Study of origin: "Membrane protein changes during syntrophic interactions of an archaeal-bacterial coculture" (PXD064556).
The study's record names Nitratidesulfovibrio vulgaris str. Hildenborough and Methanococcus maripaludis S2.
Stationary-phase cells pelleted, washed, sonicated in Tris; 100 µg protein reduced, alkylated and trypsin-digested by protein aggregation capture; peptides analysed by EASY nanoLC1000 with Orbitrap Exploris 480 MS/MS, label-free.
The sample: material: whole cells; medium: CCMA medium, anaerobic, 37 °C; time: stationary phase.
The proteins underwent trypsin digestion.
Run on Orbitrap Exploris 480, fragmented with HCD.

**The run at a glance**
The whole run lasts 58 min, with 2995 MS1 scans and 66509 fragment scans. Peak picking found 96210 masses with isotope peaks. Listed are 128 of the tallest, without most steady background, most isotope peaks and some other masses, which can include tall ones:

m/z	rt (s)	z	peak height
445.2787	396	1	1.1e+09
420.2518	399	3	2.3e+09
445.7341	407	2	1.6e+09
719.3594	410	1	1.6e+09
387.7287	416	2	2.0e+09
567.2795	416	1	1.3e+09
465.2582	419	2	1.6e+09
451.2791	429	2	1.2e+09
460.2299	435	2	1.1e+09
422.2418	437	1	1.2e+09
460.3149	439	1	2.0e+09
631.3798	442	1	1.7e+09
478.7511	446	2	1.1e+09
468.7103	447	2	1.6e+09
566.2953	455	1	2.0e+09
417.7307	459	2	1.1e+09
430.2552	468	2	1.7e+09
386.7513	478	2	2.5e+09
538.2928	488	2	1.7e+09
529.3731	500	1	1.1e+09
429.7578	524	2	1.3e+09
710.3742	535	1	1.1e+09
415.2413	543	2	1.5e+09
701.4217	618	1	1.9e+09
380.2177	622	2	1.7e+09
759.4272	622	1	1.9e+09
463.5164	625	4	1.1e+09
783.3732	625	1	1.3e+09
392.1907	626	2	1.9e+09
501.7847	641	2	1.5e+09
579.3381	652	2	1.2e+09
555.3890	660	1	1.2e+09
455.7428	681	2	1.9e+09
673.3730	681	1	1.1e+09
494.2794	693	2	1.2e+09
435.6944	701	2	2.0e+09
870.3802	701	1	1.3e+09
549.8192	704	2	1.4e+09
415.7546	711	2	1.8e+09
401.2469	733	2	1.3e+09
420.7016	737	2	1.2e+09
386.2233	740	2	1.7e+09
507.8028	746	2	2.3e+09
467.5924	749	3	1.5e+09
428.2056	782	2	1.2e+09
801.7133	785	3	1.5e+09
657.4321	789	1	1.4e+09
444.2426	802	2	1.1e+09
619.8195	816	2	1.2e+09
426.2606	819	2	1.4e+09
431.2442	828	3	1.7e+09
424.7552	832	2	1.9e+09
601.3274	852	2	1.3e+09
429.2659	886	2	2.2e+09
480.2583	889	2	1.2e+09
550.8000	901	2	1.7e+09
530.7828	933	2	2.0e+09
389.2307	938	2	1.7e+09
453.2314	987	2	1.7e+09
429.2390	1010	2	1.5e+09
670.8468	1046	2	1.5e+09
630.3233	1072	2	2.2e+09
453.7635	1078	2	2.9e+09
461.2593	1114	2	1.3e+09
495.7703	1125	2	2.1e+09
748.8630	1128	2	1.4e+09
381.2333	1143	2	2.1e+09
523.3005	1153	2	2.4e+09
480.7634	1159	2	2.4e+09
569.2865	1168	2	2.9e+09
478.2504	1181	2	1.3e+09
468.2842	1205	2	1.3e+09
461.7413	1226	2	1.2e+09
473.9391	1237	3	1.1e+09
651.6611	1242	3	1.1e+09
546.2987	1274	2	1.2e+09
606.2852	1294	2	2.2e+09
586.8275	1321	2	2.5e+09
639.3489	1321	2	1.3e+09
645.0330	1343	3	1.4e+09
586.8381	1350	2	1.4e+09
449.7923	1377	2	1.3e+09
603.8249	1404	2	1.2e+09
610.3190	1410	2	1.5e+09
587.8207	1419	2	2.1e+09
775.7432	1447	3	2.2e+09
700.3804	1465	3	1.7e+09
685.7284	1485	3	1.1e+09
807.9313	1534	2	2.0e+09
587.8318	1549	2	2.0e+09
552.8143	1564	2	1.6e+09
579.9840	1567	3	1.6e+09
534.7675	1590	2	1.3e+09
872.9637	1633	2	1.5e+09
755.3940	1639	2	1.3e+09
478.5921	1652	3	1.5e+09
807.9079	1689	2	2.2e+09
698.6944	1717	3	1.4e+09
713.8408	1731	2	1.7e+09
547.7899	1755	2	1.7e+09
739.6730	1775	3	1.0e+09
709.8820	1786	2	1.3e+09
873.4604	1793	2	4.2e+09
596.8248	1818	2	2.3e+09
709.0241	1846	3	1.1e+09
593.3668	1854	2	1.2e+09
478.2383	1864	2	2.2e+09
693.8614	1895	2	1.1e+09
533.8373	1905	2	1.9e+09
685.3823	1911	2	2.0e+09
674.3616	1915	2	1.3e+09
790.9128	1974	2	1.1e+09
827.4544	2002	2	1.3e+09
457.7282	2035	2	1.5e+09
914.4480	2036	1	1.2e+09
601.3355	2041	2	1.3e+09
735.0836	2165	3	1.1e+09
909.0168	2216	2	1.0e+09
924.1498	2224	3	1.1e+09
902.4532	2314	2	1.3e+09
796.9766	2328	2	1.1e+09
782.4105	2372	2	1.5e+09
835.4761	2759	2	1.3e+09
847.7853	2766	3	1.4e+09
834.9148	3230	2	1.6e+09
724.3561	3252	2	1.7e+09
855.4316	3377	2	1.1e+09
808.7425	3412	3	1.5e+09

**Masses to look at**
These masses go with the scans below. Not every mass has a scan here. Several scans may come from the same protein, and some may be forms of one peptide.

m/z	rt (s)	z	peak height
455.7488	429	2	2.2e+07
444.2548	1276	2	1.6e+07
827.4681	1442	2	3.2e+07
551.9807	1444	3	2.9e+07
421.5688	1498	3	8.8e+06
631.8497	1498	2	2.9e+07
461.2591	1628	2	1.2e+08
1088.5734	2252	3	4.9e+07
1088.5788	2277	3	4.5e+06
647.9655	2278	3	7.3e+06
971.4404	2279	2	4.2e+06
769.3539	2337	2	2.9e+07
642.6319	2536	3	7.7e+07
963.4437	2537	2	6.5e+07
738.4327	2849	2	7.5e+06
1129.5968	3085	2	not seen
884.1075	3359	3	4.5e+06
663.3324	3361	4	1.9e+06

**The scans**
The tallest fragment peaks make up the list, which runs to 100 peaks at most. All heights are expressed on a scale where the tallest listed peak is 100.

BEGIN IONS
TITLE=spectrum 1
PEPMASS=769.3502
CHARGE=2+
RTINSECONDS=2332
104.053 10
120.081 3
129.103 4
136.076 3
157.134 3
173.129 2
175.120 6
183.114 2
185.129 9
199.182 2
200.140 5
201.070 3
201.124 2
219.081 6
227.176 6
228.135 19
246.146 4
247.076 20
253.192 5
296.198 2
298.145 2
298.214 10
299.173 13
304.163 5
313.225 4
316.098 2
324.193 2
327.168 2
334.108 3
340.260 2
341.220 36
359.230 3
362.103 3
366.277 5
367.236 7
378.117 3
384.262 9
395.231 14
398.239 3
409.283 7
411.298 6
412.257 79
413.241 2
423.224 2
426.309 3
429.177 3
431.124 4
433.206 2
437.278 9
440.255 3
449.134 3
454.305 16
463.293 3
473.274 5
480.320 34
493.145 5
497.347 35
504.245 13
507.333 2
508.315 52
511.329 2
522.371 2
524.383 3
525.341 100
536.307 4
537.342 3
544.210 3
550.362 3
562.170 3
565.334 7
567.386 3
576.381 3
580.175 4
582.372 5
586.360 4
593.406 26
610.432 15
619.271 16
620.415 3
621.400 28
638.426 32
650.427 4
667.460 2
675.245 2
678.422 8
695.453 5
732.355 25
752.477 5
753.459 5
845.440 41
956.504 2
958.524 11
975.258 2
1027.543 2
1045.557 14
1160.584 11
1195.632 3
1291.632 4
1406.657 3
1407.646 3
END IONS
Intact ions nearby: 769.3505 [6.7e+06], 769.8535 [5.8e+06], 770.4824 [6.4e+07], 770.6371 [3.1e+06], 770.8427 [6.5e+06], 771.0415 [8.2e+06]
What each peak is:
* 104.05 = Imm-M
* 175.12 = y1
* 219.08 = a2
* 247.08 = b2
* 304.16 = y2
* 316.10 = int MDS-H2O
* 334.11 = int MDS
* 340.26 = int ILL
* 362.10 = int DMD
* 378.12 = b3
* 413.24 = int LLDA
* 423.22 = y7²⁺
* 433.21 = y3
* 449.13 = int DMDS
* 493.15 = b4
* 504.25 = y4
* 562.17 = b5-H2O
* 580.18 = b5
* 619.27 = y5
* 675.25 = b6-H2O
* 732.36 = y6
* 845.44 = y7
* 958.52 = y8
* 1027.54 = y9-H2O
* 1045.56 = y9
* 1160.58 = y10
* 1291.63 = y11
* 1406.66 = y12
Best candidate: MDMDSILLDAEER [secure, 99%]

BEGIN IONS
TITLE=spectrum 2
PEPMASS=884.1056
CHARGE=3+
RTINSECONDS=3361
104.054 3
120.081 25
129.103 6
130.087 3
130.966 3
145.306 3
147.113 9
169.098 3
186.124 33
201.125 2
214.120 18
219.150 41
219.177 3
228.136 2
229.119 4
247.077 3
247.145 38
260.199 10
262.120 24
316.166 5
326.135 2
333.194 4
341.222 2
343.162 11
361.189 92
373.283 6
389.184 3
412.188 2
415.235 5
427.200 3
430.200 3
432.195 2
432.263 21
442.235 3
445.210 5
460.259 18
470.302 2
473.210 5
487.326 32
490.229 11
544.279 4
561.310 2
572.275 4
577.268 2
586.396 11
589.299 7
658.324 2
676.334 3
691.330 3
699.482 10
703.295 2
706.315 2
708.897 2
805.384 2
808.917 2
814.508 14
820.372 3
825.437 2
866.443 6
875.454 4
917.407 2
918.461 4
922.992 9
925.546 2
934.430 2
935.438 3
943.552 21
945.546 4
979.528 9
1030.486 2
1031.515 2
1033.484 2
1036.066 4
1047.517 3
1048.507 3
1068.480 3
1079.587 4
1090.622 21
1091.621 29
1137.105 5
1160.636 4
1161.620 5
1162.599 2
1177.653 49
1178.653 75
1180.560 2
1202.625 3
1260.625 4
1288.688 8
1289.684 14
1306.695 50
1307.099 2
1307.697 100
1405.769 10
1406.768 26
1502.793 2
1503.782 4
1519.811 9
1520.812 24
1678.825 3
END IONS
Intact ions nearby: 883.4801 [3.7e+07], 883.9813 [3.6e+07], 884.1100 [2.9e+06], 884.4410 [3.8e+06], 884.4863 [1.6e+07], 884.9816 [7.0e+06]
What each peak is:
* 104.05 = Imm-M
* 247.08 = b2
* 708.90 = y12²⁺
* 808.92 = y14²⁺
* 866.44 = y15²⁺
* 922.99 = y16²⁺
* 979.53 = y17²⁺
* 1036.07 = y18²⁺
* 1079.59 = y19²⁺
* 1137.11 = y20²⁺
* 1202.63 = y21²⁺
Best candidate: MDMDSILLDAEERMEKAIAALER [probable, 90%]
Likely co-fragmented peptide: VFNVESFEDLVNLLK, 2+, precursor 883.48. Ions: y1 147.11, b2 247.15, y2 260.20, b3 361.19, y3 373.28, b4 460.26, y4 487.33, y5 586.40, b5 589.30, b6 676.33, y6 699.48, y7 814.51, y8 943.55, y9 1090.62, y10 1177.65, b10 1180.56, y11 1306.70, y12 1405.77, y13 1519.81

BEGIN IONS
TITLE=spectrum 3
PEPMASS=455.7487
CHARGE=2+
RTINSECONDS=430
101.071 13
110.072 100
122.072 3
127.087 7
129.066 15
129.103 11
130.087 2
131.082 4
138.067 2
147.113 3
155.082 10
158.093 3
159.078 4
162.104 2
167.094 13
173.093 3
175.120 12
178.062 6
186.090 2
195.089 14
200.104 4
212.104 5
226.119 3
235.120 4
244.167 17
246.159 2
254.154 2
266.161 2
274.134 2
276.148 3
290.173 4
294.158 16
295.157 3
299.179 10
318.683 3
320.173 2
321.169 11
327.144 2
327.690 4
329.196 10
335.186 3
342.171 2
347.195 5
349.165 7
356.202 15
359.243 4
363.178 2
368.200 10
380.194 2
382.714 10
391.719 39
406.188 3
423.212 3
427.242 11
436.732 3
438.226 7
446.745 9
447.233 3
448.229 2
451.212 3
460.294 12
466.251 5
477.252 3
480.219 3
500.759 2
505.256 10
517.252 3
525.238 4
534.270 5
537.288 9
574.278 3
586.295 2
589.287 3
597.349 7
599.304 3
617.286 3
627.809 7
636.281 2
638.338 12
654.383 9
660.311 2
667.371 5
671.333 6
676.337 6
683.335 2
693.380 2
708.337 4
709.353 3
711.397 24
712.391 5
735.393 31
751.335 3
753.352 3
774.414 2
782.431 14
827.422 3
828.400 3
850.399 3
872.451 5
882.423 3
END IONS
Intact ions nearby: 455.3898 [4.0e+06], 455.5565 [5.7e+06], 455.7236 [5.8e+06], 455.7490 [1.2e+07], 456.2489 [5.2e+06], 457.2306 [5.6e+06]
What each peak is:
* 101.07 = a2
* 110.07 = Imm-H
* 129.07 = b2
* 158.09 = y1-NH3
* 167.09 = int GH-CO
* 175.12 = y1
* 186.09 = int AGG
* 195.09 = int GH
* 200.10 = b3
* 246.16 = y2
* 290.17 = y5-H2O²⁺
* 299.18 = y5²⁺
* 318.68 = y6-H2O²⁺
* 327.69 = y6²⁺
* 347.20 = y7-H2O²⁺
* 356.20 = y7²⁺
* 359.24 = y3
* 382.71 = y8-H2O²⁺
* 391.72 = y8²⁺
* 423.21 = a6
* 427.24 = y9²⁺
* 446.75 = p-H2O²⁺
* 447.23 = p-NH3²⁺
* 451.21 = b6
* 460.29 = y4
* 597.35 = y5
* 654.38 = y6
* 693.38 = y7-H2O
* 711.40 = y7
* 782.43 = y8
Best candidate: GAAGGHTLAR [secure, 99%]

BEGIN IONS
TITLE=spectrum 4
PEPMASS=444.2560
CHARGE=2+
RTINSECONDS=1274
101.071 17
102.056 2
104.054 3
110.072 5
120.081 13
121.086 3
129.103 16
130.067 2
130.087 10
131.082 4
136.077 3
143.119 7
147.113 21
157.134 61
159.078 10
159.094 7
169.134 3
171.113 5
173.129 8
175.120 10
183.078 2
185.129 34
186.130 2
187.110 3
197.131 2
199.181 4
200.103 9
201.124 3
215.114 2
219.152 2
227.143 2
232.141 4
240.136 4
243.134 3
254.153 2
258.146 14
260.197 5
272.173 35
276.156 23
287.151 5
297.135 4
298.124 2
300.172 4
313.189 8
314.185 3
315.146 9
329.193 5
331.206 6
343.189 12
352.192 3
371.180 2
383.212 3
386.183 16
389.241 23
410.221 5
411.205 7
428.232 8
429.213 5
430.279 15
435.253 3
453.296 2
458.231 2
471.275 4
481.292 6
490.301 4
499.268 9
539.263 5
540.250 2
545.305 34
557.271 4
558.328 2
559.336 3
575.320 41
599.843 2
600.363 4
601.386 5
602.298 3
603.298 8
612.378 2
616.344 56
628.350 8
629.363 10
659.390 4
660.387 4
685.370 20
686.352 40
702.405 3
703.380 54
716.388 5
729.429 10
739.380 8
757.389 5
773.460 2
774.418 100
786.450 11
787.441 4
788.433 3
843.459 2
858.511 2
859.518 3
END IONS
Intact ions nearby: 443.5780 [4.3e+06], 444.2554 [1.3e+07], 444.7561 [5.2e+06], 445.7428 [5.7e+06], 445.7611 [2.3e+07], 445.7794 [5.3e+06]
What each peak is:
* 131.08 = a2
* 159.08 = b2
* 175.12 = y1
* 215.11 = y2-NH3
* 232.14 = y2
* 254.15 = b3-H2O
* 314.19 = y3-NH3
* 331.21 = y3
* 430.28 = y4
* 435.25 = p-H2O²⁺
* 458.23 = b5
* 545.31 = y5
* 616.34 = y6
* 729.43 = y7
* 786.45 = y8
Best candidate: TGLADVVGR [secure, 99%]
Likely co-fragmented peptide: LAQWIEK, 2+, precursor 444.25. Ions: y1 147.11, b2 185.13, y2 276.16, b3 313.19, y3 389.24, b4 499.27, y4 575.32, y5 703.38, y6 774.42

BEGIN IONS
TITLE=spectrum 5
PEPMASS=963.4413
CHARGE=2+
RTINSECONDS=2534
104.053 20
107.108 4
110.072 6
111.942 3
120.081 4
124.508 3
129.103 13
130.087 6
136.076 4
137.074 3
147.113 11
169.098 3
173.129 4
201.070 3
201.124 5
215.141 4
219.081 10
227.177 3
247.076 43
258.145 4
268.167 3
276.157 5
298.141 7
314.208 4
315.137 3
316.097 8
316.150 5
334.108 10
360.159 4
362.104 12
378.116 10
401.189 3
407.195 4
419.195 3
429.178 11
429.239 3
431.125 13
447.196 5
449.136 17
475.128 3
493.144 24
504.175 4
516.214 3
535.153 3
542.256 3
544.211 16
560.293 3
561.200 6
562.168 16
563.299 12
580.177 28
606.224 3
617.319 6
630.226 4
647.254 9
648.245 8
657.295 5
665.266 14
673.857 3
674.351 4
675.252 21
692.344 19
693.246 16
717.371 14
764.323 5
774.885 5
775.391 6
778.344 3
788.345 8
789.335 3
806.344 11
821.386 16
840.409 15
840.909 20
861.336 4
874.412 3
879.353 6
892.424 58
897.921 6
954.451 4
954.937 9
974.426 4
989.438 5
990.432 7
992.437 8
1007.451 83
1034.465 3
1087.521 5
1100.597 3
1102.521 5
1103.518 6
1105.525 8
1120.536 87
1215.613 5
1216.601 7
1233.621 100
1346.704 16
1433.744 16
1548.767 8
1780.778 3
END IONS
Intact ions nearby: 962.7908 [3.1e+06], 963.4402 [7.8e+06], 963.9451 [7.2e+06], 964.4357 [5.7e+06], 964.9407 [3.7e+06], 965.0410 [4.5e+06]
Against scan 1, this peptide measures about 388.18 Da heavier. Recurring here: that scan's b2, b3, b4 and b5. Shifted by that mass: that scan's y1 to 563.30 (y4 here), y2 to 692.34 (y5 here), y3 to 821.39 (y6 here), y4 to 892.42 (y7 here), y5 to 1007.45 (y8 here).
What each peak is:
* 104.05 = Imm-M
* 129.10 = y1-H2O
* 130.09 = y1-NH3
* 147.11 = y1
* 173.13 = int SI-CO
* 201.12 = int SI
* 219.08 = a2
* 227.18 = int IL
* 247.08 = b2
* 258.15 = y2-H2O
* 276.16 = y2
* 298.14 = int DSI-H2O
* 314.21 = int SIL
* 316.10 = int MDS-H2O
* 316.15 = int DSI
* 334.11 = int MDS
* 362.10 = int DMD
* 378.12 = b3
* 407.20 = y3
* 429.24 = int DSIL
* 447.20 = int MDSI
* 449.14 = int DMDS
* 493.14 = b4
* 562.17 = b5-H2O
* 563.30 = y4
* 580.18 = b5
* 617.32 = y10²⁺
* 673.86 = y11²⁺
* 675.25 = b6-H2O
* 692.34 = y5
* 717.37 = y12²⁺
* 774.89 = y13²⁺
* 775.39 = y13²⁺ iso1
* 806.34 = b7
* 821.39 = y6
* 840.41 = y14²⁺
* 840.91 = y14²⁺ iso1
* 874.41 = y7-H2O
* 892.42 = y7
* 897.92 = y15²⁺
* 989.44 = y8-H2O
* 990.43 = y8-NH3
* 1007.45 = y8
* 1034.47 = b9
* 1102.52 = y9-H2O
* 1103.52 = y9-NH3
* 1120.54 = y9
* 1215.61 = y10-H2O
* 1216.60 = y10-NH3
* 1233.62 = y10
* 1346.70 = y11
* 1433.74 = y12
* 1548.77 = y13
Best candidate: MDMDSILLDAEERMEK [secure, 99%]

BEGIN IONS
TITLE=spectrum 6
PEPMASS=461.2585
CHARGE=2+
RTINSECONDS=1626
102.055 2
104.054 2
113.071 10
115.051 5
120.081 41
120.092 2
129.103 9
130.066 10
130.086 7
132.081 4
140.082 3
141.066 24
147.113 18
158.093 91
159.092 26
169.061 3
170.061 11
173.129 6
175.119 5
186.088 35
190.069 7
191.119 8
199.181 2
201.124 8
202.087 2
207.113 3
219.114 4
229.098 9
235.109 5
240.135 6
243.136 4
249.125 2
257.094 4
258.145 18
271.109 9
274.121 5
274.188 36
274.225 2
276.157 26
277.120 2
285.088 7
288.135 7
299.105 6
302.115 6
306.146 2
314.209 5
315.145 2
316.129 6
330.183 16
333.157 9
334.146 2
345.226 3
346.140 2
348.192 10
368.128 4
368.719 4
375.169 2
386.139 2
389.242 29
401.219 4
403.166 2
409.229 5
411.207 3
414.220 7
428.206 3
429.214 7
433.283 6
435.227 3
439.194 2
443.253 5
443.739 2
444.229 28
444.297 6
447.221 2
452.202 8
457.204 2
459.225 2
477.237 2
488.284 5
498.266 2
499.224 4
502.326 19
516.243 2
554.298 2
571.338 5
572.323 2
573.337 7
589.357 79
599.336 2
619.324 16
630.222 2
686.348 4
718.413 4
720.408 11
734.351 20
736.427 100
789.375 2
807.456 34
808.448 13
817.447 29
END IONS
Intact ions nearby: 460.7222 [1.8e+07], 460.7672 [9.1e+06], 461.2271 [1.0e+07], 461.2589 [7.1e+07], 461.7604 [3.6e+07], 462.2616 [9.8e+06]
What each peak is:
* 102.06 = Imm-E
* 120.08 = Imm-F
* 129.10 = y1-H2O
* 130.09 = y1-NH3
* 147.11 = y1
* 158.09 = a2
* 169.06 = b2-NH3
* 173.13 = int SL-CO
* 186.09 = b2
* 191.12 = int AF-CO
* 201.12 = int SL
* 207.11 = int FS-CO
* 219.11 = int AF
* 235.11 = int FS
* 243.14 = int IE
* 258.15 = y2-H2O
* 276.16 = y2
* 288.14 = int AFS-H2O
* 306.15 = int AFS
* 314.21 = int SLI
* 315.15 = b3-H2O
* 316.13 = b3-NH3
* 330.18 = int FSL-H2O
* 333.16 = b3
* 348.19 = int FSL
* 368.72 = y6²⁺
* 389.24 = y3
* 403.17 = b4-NH3
* 443.25 = int SLIE
* 502.33 = y4
* 516.24 = b5-NH3
* 589.36 = y5
* 718.41 = y6-H2O
* 736.43 = y6
Best candidate: NAFSLIEK [secure, 99%]

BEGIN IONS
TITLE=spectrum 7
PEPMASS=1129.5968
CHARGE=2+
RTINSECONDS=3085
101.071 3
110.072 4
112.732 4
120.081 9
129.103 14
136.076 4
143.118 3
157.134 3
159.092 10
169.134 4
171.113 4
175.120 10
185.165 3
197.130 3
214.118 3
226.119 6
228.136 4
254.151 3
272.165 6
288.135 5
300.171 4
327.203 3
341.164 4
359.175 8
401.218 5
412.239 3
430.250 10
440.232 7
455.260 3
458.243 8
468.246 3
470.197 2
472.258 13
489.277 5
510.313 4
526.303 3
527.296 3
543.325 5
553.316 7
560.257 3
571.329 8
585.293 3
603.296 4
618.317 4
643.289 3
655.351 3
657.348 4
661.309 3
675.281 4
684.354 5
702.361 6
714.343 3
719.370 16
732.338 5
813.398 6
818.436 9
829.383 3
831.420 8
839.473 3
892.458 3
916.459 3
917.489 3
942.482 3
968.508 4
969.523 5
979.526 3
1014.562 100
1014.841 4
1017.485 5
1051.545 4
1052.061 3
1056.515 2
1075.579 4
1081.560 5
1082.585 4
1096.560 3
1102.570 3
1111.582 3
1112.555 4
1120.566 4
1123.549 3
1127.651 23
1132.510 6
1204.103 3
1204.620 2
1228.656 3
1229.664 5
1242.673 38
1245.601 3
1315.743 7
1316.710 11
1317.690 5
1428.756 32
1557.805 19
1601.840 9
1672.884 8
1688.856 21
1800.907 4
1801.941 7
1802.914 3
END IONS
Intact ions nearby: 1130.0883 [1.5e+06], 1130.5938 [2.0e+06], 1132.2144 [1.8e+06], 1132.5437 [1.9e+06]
What each peak is: none
Best candidate: unidentified
Some peaks fit a peptide that may have been co-isolated: VATWLMEWDIPVVTENSLR, 2+, precursor 1130.09. Ions: b2 171.11, y1 175.12, b4 458.24, y4 489.28, y5 618.32, b6 702.36, y6 719.37, y7 818.44, y9 1014.56, b8 1017.49, b9 1132.51, y11 1242.67, b10 1245.60, y12 1428.76

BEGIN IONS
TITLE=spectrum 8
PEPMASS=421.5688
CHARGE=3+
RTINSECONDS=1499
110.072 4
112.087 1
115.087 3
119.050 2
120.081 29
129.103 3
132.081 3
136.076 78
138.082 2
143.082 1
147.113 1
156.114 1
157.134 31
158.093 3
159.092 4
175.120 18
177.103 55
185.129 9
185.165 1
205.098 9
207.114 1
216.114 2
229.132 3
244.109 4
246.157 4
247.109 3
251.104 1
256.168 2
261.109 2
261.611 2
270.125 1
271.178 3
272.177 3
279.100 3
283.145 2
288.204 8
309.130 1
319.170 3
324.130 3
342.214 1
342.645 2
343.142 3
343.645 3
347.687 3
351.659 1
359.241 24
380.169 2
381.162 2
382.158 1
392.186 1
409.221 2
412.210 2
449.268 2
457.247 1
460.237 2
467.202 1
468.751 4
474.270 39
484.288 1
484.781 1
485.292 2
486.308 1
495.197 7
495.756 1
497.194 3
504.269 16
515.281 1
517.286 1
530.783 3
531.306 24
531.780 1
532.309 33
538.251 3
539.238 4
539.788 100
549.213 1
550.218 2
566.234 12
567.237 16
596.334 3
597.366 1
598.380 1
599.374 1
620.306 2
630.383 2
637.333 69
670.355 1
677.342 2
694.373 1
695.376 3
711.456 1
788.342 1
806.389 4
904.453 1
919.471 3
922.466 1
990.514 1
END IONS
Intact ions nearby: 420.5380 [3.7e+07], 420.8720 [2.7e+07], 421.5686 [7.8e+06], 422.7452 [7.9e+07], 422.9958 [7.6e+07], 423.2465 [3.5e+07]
What each peak is:
* 112.09 = Imm-R-NH3
* 120.08 = Imm-F
* 157.13 = a2
* 158.09 = y1-NH3
* 175.12 = y1
* 185.13 = b2
* 256.17 = b3
* 347.69 = y5²⁺
* 409.22 = y3
* 412.21 = y6²⁺
* 460.24 = y7-NH3²⁺
* 468.75 = y7²⁺
* 495.76 = y8-NH3²⁺
* 504.27 = y8²⁺
* 530.78 = y9-H2O²⁺
* 539.79 = y9²⁺
* 596.33 = y10²⁺
* 677.34 = y5-NH3
* 694.37 = y5
* 806.39 = y6-NH3
* 919.47 = y7-NH3
* 990.51 = y8-NH3
Best candidate: AIAALEREFSR [secure, 99%]
Likely co-fragmented peptide: DAHGNAYGWLR, 3+, precursor 420.54. Ions: y2 288.20, b3 324.13, b5 495.20, y4 531.31, b6 566.23

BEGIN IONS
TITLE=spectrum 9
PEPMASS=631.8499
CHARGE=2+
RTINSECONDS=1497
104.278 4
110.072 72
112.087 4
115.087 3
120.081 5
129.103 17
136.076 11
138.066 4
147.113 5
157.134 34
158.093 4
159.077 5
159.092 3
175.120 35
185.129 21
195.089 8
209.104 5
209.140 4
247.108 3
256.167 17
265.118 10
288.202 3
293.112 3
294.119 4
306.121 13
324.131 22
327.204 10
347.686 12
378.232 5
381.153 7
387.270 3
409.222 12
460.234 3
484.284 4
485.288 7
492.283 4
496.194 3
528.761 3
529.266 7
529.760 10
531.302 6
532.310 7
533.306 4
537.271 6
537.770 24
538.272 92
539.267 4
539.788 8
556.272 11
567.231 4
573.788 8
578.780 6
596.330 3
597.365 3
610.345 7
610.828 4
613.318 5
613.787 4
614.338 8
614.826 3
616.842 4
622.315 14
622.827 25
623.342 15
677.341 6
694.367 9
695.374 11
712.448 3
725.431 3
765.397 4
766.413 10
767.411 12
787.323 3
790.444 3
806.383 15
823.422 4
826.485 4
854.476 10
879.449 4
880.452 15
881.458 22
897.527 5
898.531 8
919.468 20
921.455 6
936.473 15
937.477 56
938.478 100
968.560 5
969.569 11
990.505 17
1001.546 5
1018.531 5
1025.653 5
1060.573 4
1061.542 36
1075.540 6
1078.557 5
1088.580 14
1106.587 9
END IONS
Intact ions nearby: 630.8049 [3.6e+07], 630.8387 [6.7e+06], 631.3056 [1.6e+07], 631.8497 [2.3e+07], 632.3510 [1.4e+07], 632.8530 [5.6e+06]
The same neutral mass as scan 8, at another charge and at about the same time. Shared peaks include that scan's b2, b3, y1, y3, y5, y5²⁺, y9²⁺ and y10²⁺.
What each peak is:
* 112.09 = Imm-R-NH3
* 120.08 = Imm-F
* 157.13 = a2
* 158.09 = y1-NH3
* 175.12 = y1
* 185.13 = b2
* 256.17 = b3
* 327.20 = b4
* 347.69 = y5²⁺
* 409.22 = y3
* 460.23 = y7-NH3²⁺
* 539.79 = y9²⁺
* 596.33 = y10²⁺
* 623.34 = p-NH3²⁺
* 677.34 = y5-NH3
* 694.37 = y5
* 725.43 = b7
* 806.38 = y6-NH3
* 826.49 = a8
* 854.48 = b8
* 919.47 = y7-NH3
* 990.51 = y8-NH3
* 1001.55 = b9
* 1061.54 = y9-NH3
* 1088.58 = b10
Best candidate: AIAALEREFSR [secure, 99%]
Likely co-fragmented peptide: DAHGNAYGWLR, 2+, precursor 630.30. Ions: y2 288.20, b3 324.13, b4 381.15, y4 531.30, y7 879.45, y8 936.47

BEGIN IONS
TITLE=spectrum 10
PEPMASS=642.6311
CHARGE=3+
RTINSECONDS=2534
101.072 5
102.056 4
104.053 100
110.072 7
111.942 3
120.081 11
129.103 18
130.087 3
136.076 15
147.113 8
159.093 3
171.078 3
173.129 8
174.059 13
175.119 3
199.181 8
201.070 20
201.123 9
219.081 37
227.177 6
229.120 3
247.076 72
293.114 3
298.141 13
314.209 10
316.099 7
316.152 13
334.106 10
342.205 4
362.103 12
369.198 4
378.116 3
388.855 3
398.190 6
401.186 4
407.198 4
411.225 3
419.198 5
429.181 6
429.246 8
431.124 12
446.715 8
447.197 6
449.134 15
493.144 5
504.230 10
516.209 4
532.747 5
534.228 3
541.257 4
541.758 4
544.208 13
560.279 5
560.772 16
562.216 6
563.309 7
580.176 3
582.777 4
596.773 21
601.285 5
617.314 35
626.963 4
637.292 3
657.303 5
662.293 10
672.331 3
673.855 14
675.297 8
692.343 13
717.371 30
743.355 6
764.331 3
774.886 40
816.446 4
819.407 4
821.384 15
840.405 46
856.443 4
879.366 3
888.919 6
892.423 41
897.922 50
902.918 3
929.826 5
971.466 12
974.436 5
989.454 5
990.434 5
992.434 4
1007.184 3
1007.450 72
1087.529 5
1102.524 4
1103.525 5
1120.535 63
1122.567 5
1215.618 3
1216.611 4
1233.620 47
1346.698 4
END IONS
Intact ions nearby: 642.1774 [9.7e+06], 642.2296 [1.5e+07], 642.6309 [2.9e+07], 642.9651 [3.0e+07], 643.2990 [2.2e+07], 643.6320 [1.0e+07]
The same neutral mass as scan 5, in a different charge state and at about the same time. The peaks in common include scan 5's y10, y10²⁺, y11, y11²⁺, y12²⁺, y13²⁺, y14²⁺ and y15²⁺.
What each peak is:
* 102.06 = Imm-E
* 104.05 = Imm-M
* 129.10 = y1-H2O
* 130.09 = y1-NH3
* 147.11 = y1
* 173.13 = int SI-CO
* 199.18 = int IL-CO
* 201.12 = int SI
* 219.08 = a2
* 227.18 = int IL
* 229.12 = int LD
* 247.08 = b2
* 298.14 = int DSI-H2O
* 314.21 = int SIL
* 316.10 = int MDS-H2O
* 316.15 = int DSI
* 334.11 = int MDS
* 342.21 = int LLD
* 362.10 = int DMD
* 378.12 = b3
* 407.20 = y3
* 446.72 = y7²⁺
* 449.13 = int DMDS
* 493.14 = b4
* 504.23 = y8²⁺
* 560.77 = y9²⁺
* 580.18 = b5
* 617.31 = y10²⁺
* 673.86 = y11²⁺
* 692.34 = y5
* 717.37 = y12²⁺
* 774.89 = y13²⁺
* 821.38 = y6
* 840.41 = y14²⁺
* 888.92 = y15-H2O²⁺
* 892.42 = y7
* 897.92 = y15²⁺
* 1007.45 = y8
* 1102.52 = y9-H2O
* 1103.53 = y9-H2O iso1
* 1120.54 = y9
* 1215.62 = y10-H2O
* 1216.61 = y10-H2O iso1
* 1233.62 = y10
* 1346.70 = y11
Best candidate: MDMDSILLDAEERMEK [secure, 99%]

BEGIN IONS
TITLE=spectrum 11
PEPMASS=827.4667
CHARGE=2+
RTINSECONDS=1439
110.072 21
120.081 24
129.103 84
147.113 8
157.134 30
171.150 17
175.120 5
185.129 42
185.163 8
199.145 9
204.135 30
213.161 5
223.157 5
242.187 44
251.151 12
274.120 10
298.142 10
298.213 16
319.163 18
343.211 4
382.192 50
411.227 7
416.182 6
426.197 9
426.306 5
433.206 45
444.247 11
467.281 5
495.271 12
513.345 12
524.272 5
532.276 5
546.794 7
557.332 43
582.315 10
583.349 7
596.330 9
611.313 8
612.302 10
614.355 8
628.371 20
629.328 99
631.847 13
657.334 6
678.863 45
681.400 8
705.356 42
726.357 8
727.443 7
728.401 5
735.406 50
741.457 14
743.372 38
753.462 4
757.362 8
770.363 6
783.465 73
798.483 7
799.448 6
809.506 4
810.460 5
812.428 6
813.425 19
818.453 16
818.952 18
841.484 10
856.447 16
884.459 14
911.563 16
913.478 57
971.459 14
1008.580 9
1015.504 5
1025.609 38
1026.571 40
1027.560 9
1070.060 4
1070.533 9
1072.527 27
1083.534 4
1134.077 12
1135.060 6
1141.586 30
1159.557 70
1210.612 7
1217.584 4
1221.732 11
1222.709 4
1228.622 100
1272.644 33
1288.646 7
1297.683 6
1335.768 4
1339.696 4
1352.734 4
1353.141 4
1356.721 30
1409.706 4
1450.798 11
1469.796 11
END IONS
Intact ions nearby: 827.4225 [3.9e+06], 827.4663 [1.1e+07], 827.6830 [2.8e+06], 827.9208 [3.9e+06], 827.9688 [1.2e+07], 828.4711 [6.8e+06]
What each peak is:
* 129.10 = y1-H2O
* 147.11 = y1
* 157.13 = a2
* 185.13 = b2
* 204.14 = y2
* 242.19 = int LK
* 298.21 = b3
* 319.16 = y3
* 416.18 = y4-NH3
* 426.31 = b4
* 433.21 = y4
* 444.25 = int LKSD
* 513.35 = b5
* 532.28 = y5
* 611.31 = y6-H2O
* 612.30 = y6-NH3
* 628.37 = b6
* 629.33 = y6
* 678.86 = y13²⁺
* 735.41 = y14²⁺
* 741.46 = b7
* 743.37 = y7
* 798.48 = b8
* 818.45 = p-H2O²⁺
* 818.95 = p-NH3²⁺
* 856.45 = y8
* 911.56 = b9
* 913.48 = y9
* 1008.58 = b10-NH3
* 1025.61 = b10
* 1026.57 = y10
* 1141.59 = y11
* 1210.61 = y12-H2O
* 1221.73 = b12
* 1228.62 = y12
* 1335.77 = b13
* 1339.70 = y13-NH3
* 1356.72 = y13
* 1450.80 = b14
* 1469.80 = y14
Best candidate: AILKSDLGLNPVNDGK [secure, 99%]
Likely co-fragmented peptide: MLHLSGMAGVENAPAR, 2+, precursor 827.42. Ions: y1 175.12, y3 343.21, b3 382.19, y6 657.33, y8 813.43, y9 884.46, y10 1015.50, y11 1072.53, y12 1159.56, y13 1272.64, y14 1409.71

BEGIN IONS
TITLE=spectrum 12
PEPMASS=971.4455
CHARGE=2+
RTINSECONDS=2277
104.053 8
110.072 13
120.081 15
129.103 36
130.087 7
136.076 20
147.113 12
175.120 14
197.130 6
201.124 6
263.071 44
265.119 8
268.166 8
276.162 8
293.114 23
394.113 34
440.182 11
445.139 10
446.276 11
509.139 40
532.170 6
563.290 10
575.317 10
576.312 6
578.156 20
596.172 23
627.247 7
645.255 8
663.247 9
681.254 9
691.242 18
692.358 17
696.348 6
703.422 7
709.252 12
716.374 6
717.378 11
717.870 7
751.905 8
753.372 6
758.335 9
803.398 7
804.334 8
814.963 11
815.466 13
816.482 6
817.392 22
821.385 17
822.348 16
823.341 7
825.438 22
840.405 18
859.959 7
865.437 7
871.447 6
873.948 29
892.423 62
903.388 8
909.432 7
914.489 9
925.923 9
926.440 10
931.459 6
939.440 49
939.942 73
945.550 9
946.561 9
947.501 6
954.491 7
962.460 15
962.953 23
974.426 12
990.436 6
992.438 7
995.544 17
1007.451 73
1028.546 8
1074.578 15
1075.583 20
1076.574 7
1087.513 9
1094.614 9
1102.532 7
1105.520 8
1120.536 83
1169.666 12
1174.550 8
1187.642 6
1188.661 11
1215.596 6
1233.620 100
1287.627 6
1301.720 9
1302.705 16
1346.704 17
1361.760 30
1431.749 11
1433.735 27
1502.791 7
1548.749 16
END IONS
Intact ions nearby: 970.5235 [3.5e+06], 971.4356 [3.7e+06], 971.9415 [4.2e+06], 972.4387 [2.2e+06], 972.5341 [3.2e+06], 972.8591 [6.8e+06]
Against scan 10, the neutral mass is about 16.00 Da heavier. The peaks in common include that scan's y6, y7, y8, y9, y10, y11, y12²⁺ and y14²⁺. Shifted by that mass: scan 10's b3 to 394.11, b4 to 509.14, b5 to 596.17.
What each peak is:
* 104.05 = Imm-M
* 129.10 = y1-H2O
* 130.09 = y1-NH3
* 147.11 = y1
* 201.12 = int SI
* 263.07 = b2
* 394.11 = b3
* 445.14 = b4-CH4SO
* 509.14 = b4
* 532.17 = b5-CH4SO
* 578.16 = b5-H2O
* 596.17 = b5
* 645.26 = b6-CH4SO
* 691.24 = b6-H2O
* 709.25 = b6
* 717.38 = y12²⁺
* 804.33 = b7-H2O
* 821.39 = y6
* 822.35 = b7
* 840.41 = y14²⁺
* 892.42 = y7
* 939.44 = p-CH4SO²⁺
* 939.94 = p-CH4SO²⁺ iso1
* 1007.45 = y8
* 1102.53 = y9-H2O
* 1120.54 = y9
* 1233.62 = y10
* 1346.70 = y11
* 1433.74 = y12
Best candidate: M(+15.99)DMDSILLDAEERMEK [secure, 99%]

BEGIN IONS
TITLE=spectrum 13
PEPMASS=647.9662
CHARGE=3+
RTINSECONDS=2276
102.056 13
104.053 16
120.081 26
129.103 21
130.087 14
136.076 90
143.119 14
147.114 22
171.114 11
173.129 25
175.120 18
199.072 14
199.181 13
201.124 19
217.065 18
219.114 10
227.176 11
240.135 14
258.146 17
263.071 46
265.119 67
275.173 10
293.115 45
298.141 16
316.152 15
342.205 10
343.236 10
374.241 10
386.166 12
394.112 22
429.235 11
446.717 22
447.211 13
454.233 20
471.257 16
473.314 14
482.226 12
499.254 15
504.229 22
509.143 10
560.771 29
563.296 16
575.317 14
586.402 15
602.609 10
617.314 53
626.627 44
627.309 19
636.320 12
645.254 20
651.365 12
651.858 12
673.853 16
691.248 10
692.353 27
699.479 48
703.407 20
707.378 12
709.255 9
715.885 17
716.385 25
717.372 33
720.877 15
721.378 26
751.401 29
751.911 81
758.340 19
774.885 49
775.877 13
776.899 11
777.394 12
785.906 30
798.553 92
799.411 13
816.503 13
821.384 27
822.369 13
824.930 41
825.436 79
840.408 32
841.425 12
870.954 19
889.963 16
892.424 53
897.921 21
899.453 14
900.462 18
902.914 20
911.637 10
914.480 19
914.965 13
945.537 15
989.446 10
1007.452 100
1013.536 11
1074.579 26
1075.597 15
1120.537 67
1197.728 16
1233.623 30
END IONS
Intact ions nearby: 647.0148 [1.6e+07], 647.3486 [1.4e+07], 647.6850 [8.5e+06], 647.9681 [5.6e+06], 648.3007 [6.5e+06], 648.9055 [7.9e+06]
The same neutral mass as scan 12, in a different charge state and at about the same time. Shared peaks include scan 12's y1, y6, y7, y8, y9, y10, y12²⁺ and y14²⁺.
What each peak is:
* 102.06 = Imm-E
* 104.05 = Imm-M
* 129.10 = y1-H2O
* 130.09 = y1-NH3
* 147.11 = y1
* 199.07 = b2-CH4SO
* 258.15 = y2-H2O
* 263.07 = b2
* 298.14 = int DSI-H2O
* 316.15 = int DSI
* 342.21 = int LLD
* 394.11 = b3
* 429.24 = int DSIL
* 446.72 = y7²⁺
* 504.23 = y8²⁺
* 509.14 = b4
* 560.77 = y9²⁺
* 563.30 = y4
* 617.31 = y10²⁺
* 626.63 = p-CH4SO³⁺
* 645.25 = b6-CH4SO
* 673.85 = y11²⁺
* 691.25 = b6-H2O
* 709.26 = b6
* 717.37 = y12²⁺
* 758.34 = b7-CH4SO
* 774.89 = y13²⁺
* 821.38 = y6
* 840.41 = y14²⁺
* 892.42 = y7
* 897.92 = y15²⁺
* 989.45 = y8-H2O
* 1007.45 = y8
* 1120.54 = y9
* 1233.62 = y10
Best candidate: M(+15.99)DMDSILLDAEERMEK [secure, 99%]
Likely co-fragmented peptide: VGDNIVLIVVGAK, 2+, precursor 648.90. Ions: y3 275.17, y4 374.24, y5 473.31, b5 499.25, y7 699.48, y8 798.55, y9 911.64, y12 1197.73

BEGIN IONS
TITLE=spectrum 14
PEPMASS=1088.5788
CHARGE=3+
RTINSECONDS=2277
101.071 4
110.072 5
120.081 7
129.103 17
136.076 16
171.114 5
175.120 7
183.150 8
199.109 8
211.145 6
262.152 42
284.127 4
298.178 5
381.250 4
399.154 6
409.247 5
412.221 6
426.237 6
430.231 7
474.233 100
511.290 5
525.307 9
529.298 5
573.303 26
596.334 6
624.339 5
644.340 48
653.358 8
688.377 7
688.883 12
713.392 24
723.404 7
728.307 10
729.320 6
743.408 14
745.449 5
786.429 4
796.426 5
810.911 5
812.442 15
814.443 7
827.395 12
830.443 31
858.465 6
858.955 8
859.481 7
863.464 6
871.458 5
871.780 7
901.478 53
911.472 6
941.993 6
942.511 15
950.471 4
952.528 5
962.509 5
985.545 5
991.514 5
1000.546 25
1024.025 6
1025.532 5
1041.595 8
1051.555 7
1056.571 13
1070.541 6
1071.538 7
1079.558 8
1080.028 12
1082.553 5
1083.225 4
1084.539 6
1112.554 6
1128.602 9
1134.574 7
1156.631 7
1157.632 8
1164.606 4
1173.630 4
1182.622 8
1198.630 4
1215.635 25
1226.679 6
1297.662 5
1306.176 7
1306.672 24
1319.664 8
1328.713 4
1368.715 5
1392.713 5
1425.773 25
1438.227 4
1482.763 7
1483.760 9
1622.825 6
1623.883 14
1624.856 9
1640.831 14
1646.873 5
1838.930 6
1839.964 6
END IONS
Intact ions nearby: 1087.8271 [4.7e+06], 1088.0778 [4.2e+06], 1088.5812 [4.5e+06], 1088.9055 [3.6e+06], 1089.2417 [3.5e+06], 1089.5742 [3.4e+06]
What each peak is:
* 101.07 = Imm-Q
* 136.08 = Imm-Y
* 171.11 = int GI
* 175.12 = y1
* 183.15 = int PI-CO
* 199.11 = int TP
* 211.15 = int PI
* 262.15 = y2
* 298.18 = int PIS
* 409.25 = int PTPI
* 412.22 = b5-H2O
* 426.24 = int PISQ
* 430.23 = b5
* 474.23 = y4
* 511.29 = b6-H2O
* 525.31 = int PISQV
* 529.30 = b6
* 573.30 = y5
* 624.34 = int PTPISQ
* 644.34 = y6
* 713.39 = y14²⁺
* 743.41 = y7
* 796.43 = b9-H2O
* 812.44 = y16²⁺
* 814.44 = b9
* 830.44 = y8
* 901.48 = y9
* 1000.55 = y10
* 1041.60 = b11
* 1082.55 = p-H2O³⁺
* 1128.60 = y11
* 1156.63 = b12
* 1157.63 = b12 iso1
* 1215.64 = y12
* 1328.71 = y13
* 1425.77 = y14
* 1482.76 = b14
* 1483.76 = b14 iso1
* 1622.83 = b16-H2O
* 1623.88 = y16
* 1640.83 = b16
* 1838.93 = b18
Best candidate: ASASLVDGIKVDYYGTPTPISQVASVAVPDSR [probable, 90%]

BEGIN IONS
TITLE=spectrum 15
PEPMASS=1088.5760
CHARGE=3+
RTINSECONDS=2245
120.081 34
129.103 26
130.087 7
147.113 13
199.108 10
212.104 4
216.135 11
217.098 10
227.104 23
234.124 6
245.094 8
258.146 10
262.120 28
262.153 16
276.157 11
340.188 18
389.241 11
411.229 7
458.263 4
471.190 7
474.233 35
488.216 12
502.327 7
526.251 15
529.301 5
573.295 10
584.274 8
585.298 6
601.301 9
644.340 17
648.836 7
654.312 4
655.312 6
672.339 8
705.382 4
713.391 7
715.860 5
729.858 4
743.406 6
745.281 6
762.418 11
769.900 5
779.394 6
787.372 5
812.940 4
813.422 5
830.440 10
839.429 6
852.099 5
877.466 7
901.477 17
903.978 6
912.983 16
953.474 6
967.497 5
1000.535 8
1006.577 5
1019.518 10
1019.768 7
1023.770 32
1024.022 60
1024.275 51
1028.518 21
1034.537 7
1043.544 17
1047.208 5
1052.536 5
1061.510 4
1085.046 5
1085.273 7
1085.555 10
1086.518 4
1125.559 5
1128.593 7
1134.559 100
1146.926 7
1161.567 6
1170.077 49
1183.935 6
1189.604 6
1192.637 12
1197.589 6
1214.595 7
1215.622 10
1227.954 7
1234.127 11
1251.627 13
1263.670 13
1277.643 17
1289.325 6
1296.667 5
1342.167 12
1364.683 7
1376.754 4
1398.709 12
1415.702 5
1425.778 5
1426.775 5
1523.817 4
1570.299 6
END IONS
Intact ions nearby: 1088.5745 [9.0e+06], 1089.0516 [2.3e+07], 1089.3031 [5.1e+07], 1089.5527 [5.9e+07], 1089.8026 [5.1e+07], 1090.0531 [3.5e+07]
Same precursor as scan 14. Recurring here: that scan's y7, y8, y9, y10, y11, y12, y14 and y14²⁺.
What each peak is:
* 212.10 = b3-H2O
* 262.15 = y2
* 474.23 = y4
* 529.30 = b6
* 573.30 = y5
* 644.34 = y6
* 713.39 = y14²⁺
* 743.41 = y7
* 813.42 = y8-NH3
* 830.44 = y8
* 901.48 = y9
* 1000.54 = y10
* 1128.59 = y11
* 1215.62 = y12
* 1425.78 = y14
* 1426.78 = y14 iso1
Best candidate: ASASLVDGIKVDYYGTPTPISQVASVAVPDSR [probable, 90%]
Likely co-fragmented peptide: FNPELADQGKNPFVLESKAPDGTMQDFLAGENRYALLEK, 4+, precursor 1089.05. Ions: y1 147.11, b2 262.12, y2 276.16, y3 389.24, b4 488.22, y4 502.33, b5 601.30, b6 672.34, y8 1006.58, y10 1192.64, y11 1263.67, y12 1376.75, y13 1523.82

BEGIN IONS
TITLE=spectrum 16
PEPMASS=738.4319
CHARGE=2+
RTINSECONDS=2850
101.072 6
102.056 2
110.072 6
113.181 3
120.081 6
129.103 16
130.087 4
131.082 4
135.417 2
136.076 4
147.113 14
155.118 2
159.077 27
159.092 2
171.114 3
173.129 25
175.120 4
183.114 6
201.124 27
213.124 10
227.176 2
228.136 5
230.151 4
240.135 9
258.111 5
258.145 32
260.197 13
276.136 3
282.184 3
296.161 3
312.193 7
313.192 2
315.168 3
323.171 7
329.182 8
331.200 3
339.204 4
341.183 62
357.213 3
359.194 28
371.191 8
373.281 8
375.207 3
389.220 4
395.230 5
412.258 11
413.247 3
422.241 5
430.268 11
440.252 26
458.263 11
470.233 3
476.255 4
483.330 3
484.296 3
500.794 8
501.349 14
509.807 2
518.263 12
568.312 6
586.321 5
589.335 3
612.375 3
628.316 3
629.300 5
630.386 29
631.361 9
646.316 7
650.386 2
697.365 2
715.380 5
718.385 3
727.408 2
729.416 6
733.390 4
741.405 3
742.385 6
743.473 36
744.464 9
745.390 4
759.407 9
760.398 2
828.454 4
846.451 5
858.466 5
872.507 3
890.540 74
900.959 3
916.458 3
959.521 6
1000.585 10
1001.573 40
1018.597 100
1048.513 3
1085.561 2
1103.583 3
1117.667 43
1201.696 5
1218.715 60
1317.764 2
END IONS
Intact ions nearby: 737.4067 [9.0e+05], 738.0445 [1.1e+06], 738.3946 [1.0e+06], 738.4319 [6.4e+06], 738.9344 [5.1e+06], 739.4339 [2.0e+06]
What each peak is:
* 101.07 = Imm-Q
* 102.06 = Imm-E
* 120.08 = Imm-F
* 129.10 = y1-H2O
* 130.09 = y1-NH3
* 131.08 = a2
* 147.11 = y1
* 159.08 = b2
* 173.13 = int VT-CO
* 183.11 = int VT-H2O
* 201.12 = int VT
* 227.18 = int IL
* 228.14 = int VQ
* 230.15 = a3
* 240.14 = b3-H2O
* 258.11 = int EQ
* 258.15 = b3
* 260.20 = y2
* 276.14 = int QF
* 329.18 = int TVQ
* 331.20 = a4
* 341.18 = b4-H2O
* 357.21 = int GVTV
* 359.19 = b4
* 371.19 = int IEQ
* 373.28 = y3
* 375.21 = int VQF
* 389.22 = int QFI
* 430.27 = a5
* 440.25 = b5-H2O
* 458.26 = b5
* 476.26 = int TVQF
* 483.33 = y4-H2O
* 500.79 = y8-H2O²⁺
* 509.81 = y8²⁺
* 518.26 = int QFIE
* 568.31 = b6-H2O
* 586.32 = b6
* 612.38 = y5-H2O
* 630.39 = y5
* 650.39 = y11-H2O²⁺
* 715.38 = b7-H2O
* 733.39 = b7
* 743.47 = y6
* 890.54 = y7
* 1000.59 = y8-H2O
* 1001.57 = y8-NH3
* 1018.60 = y8
* 1085.56 = b10-H2O
* 1103.58 = b10
* 1117.67 = y9
* 1201.70 = y10-NH3
* 1218.72 = y10
Best candidate: TGVTVQFIEQILK [secure, 99%]

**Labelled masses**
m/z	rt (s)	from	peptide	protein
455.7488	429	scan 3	GAAGGHTLAR	Transcriptional regulator, rrf2 protein, putative (Q72AM8)
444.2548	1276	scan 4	TGLADVVGR	Transcriptional regulator, rrf2 protein, putative (Q72AM8)
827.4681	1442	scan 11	AILKSDLGLNPVNDGK	frr
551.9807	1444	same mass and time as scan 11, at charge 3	AILKSDLGLNPVNDGK	frr
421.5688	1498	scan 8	AIAALEREFSR	frr
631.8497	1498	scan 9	AIAALEREFSR	frr
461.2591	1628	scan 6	NAFSLIEK	frr
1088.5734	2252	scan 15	ASASLVDGIKVDYYGTPTPISQVASVAVPDSR	frr
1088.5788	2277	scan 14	ASASLVDGIKVDYYGTPTPISQVASVAVPDSR	frr
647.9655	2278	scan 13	M(+15.99)DMDSILLDAEERMEK	frr
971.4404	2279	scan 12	M(+15.99)DMDSILLDAEERMEK	frr
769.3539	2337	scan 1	MDMDSILLDAEER	frr
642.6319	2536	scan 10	MDMDSILLDAEERMEK	frr
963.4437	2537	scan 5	MDMDSILLDAEERMEK	frr
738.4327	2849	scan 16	TGVTVQFIEQILK	Transcriptional regulator, rrf2 protein, putative (Q72AM8)
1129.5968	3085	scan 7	unassigned	-
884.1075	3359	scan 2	MDMDSILLDAEERMEKAIAALER	frr
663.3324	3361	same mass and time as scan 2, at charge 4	MDMDSILLDAEERMEKAIAALER	frr

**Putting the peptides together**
- Scans 1, 2, 5, 6, 8, 9, 10, 11, 12, 13, 14 and 15: 7 peptides of Ribosome-recycling factor (frr, Q72DQ9, Nitratidesulfovibrio vulgaris). These scans cover residues 1-27, 33-64 and 74-97 of its 186 residues.
- Scans 3, 4 and 16: 3 peptides of Transcriptional regulator, rrf2 protein, putative (DVU_1964, Q72AM8, Nitratidesulfovibrio vulgaris). These scans cover residues 35-47, 60-69 and 149-157 of its 170 residues.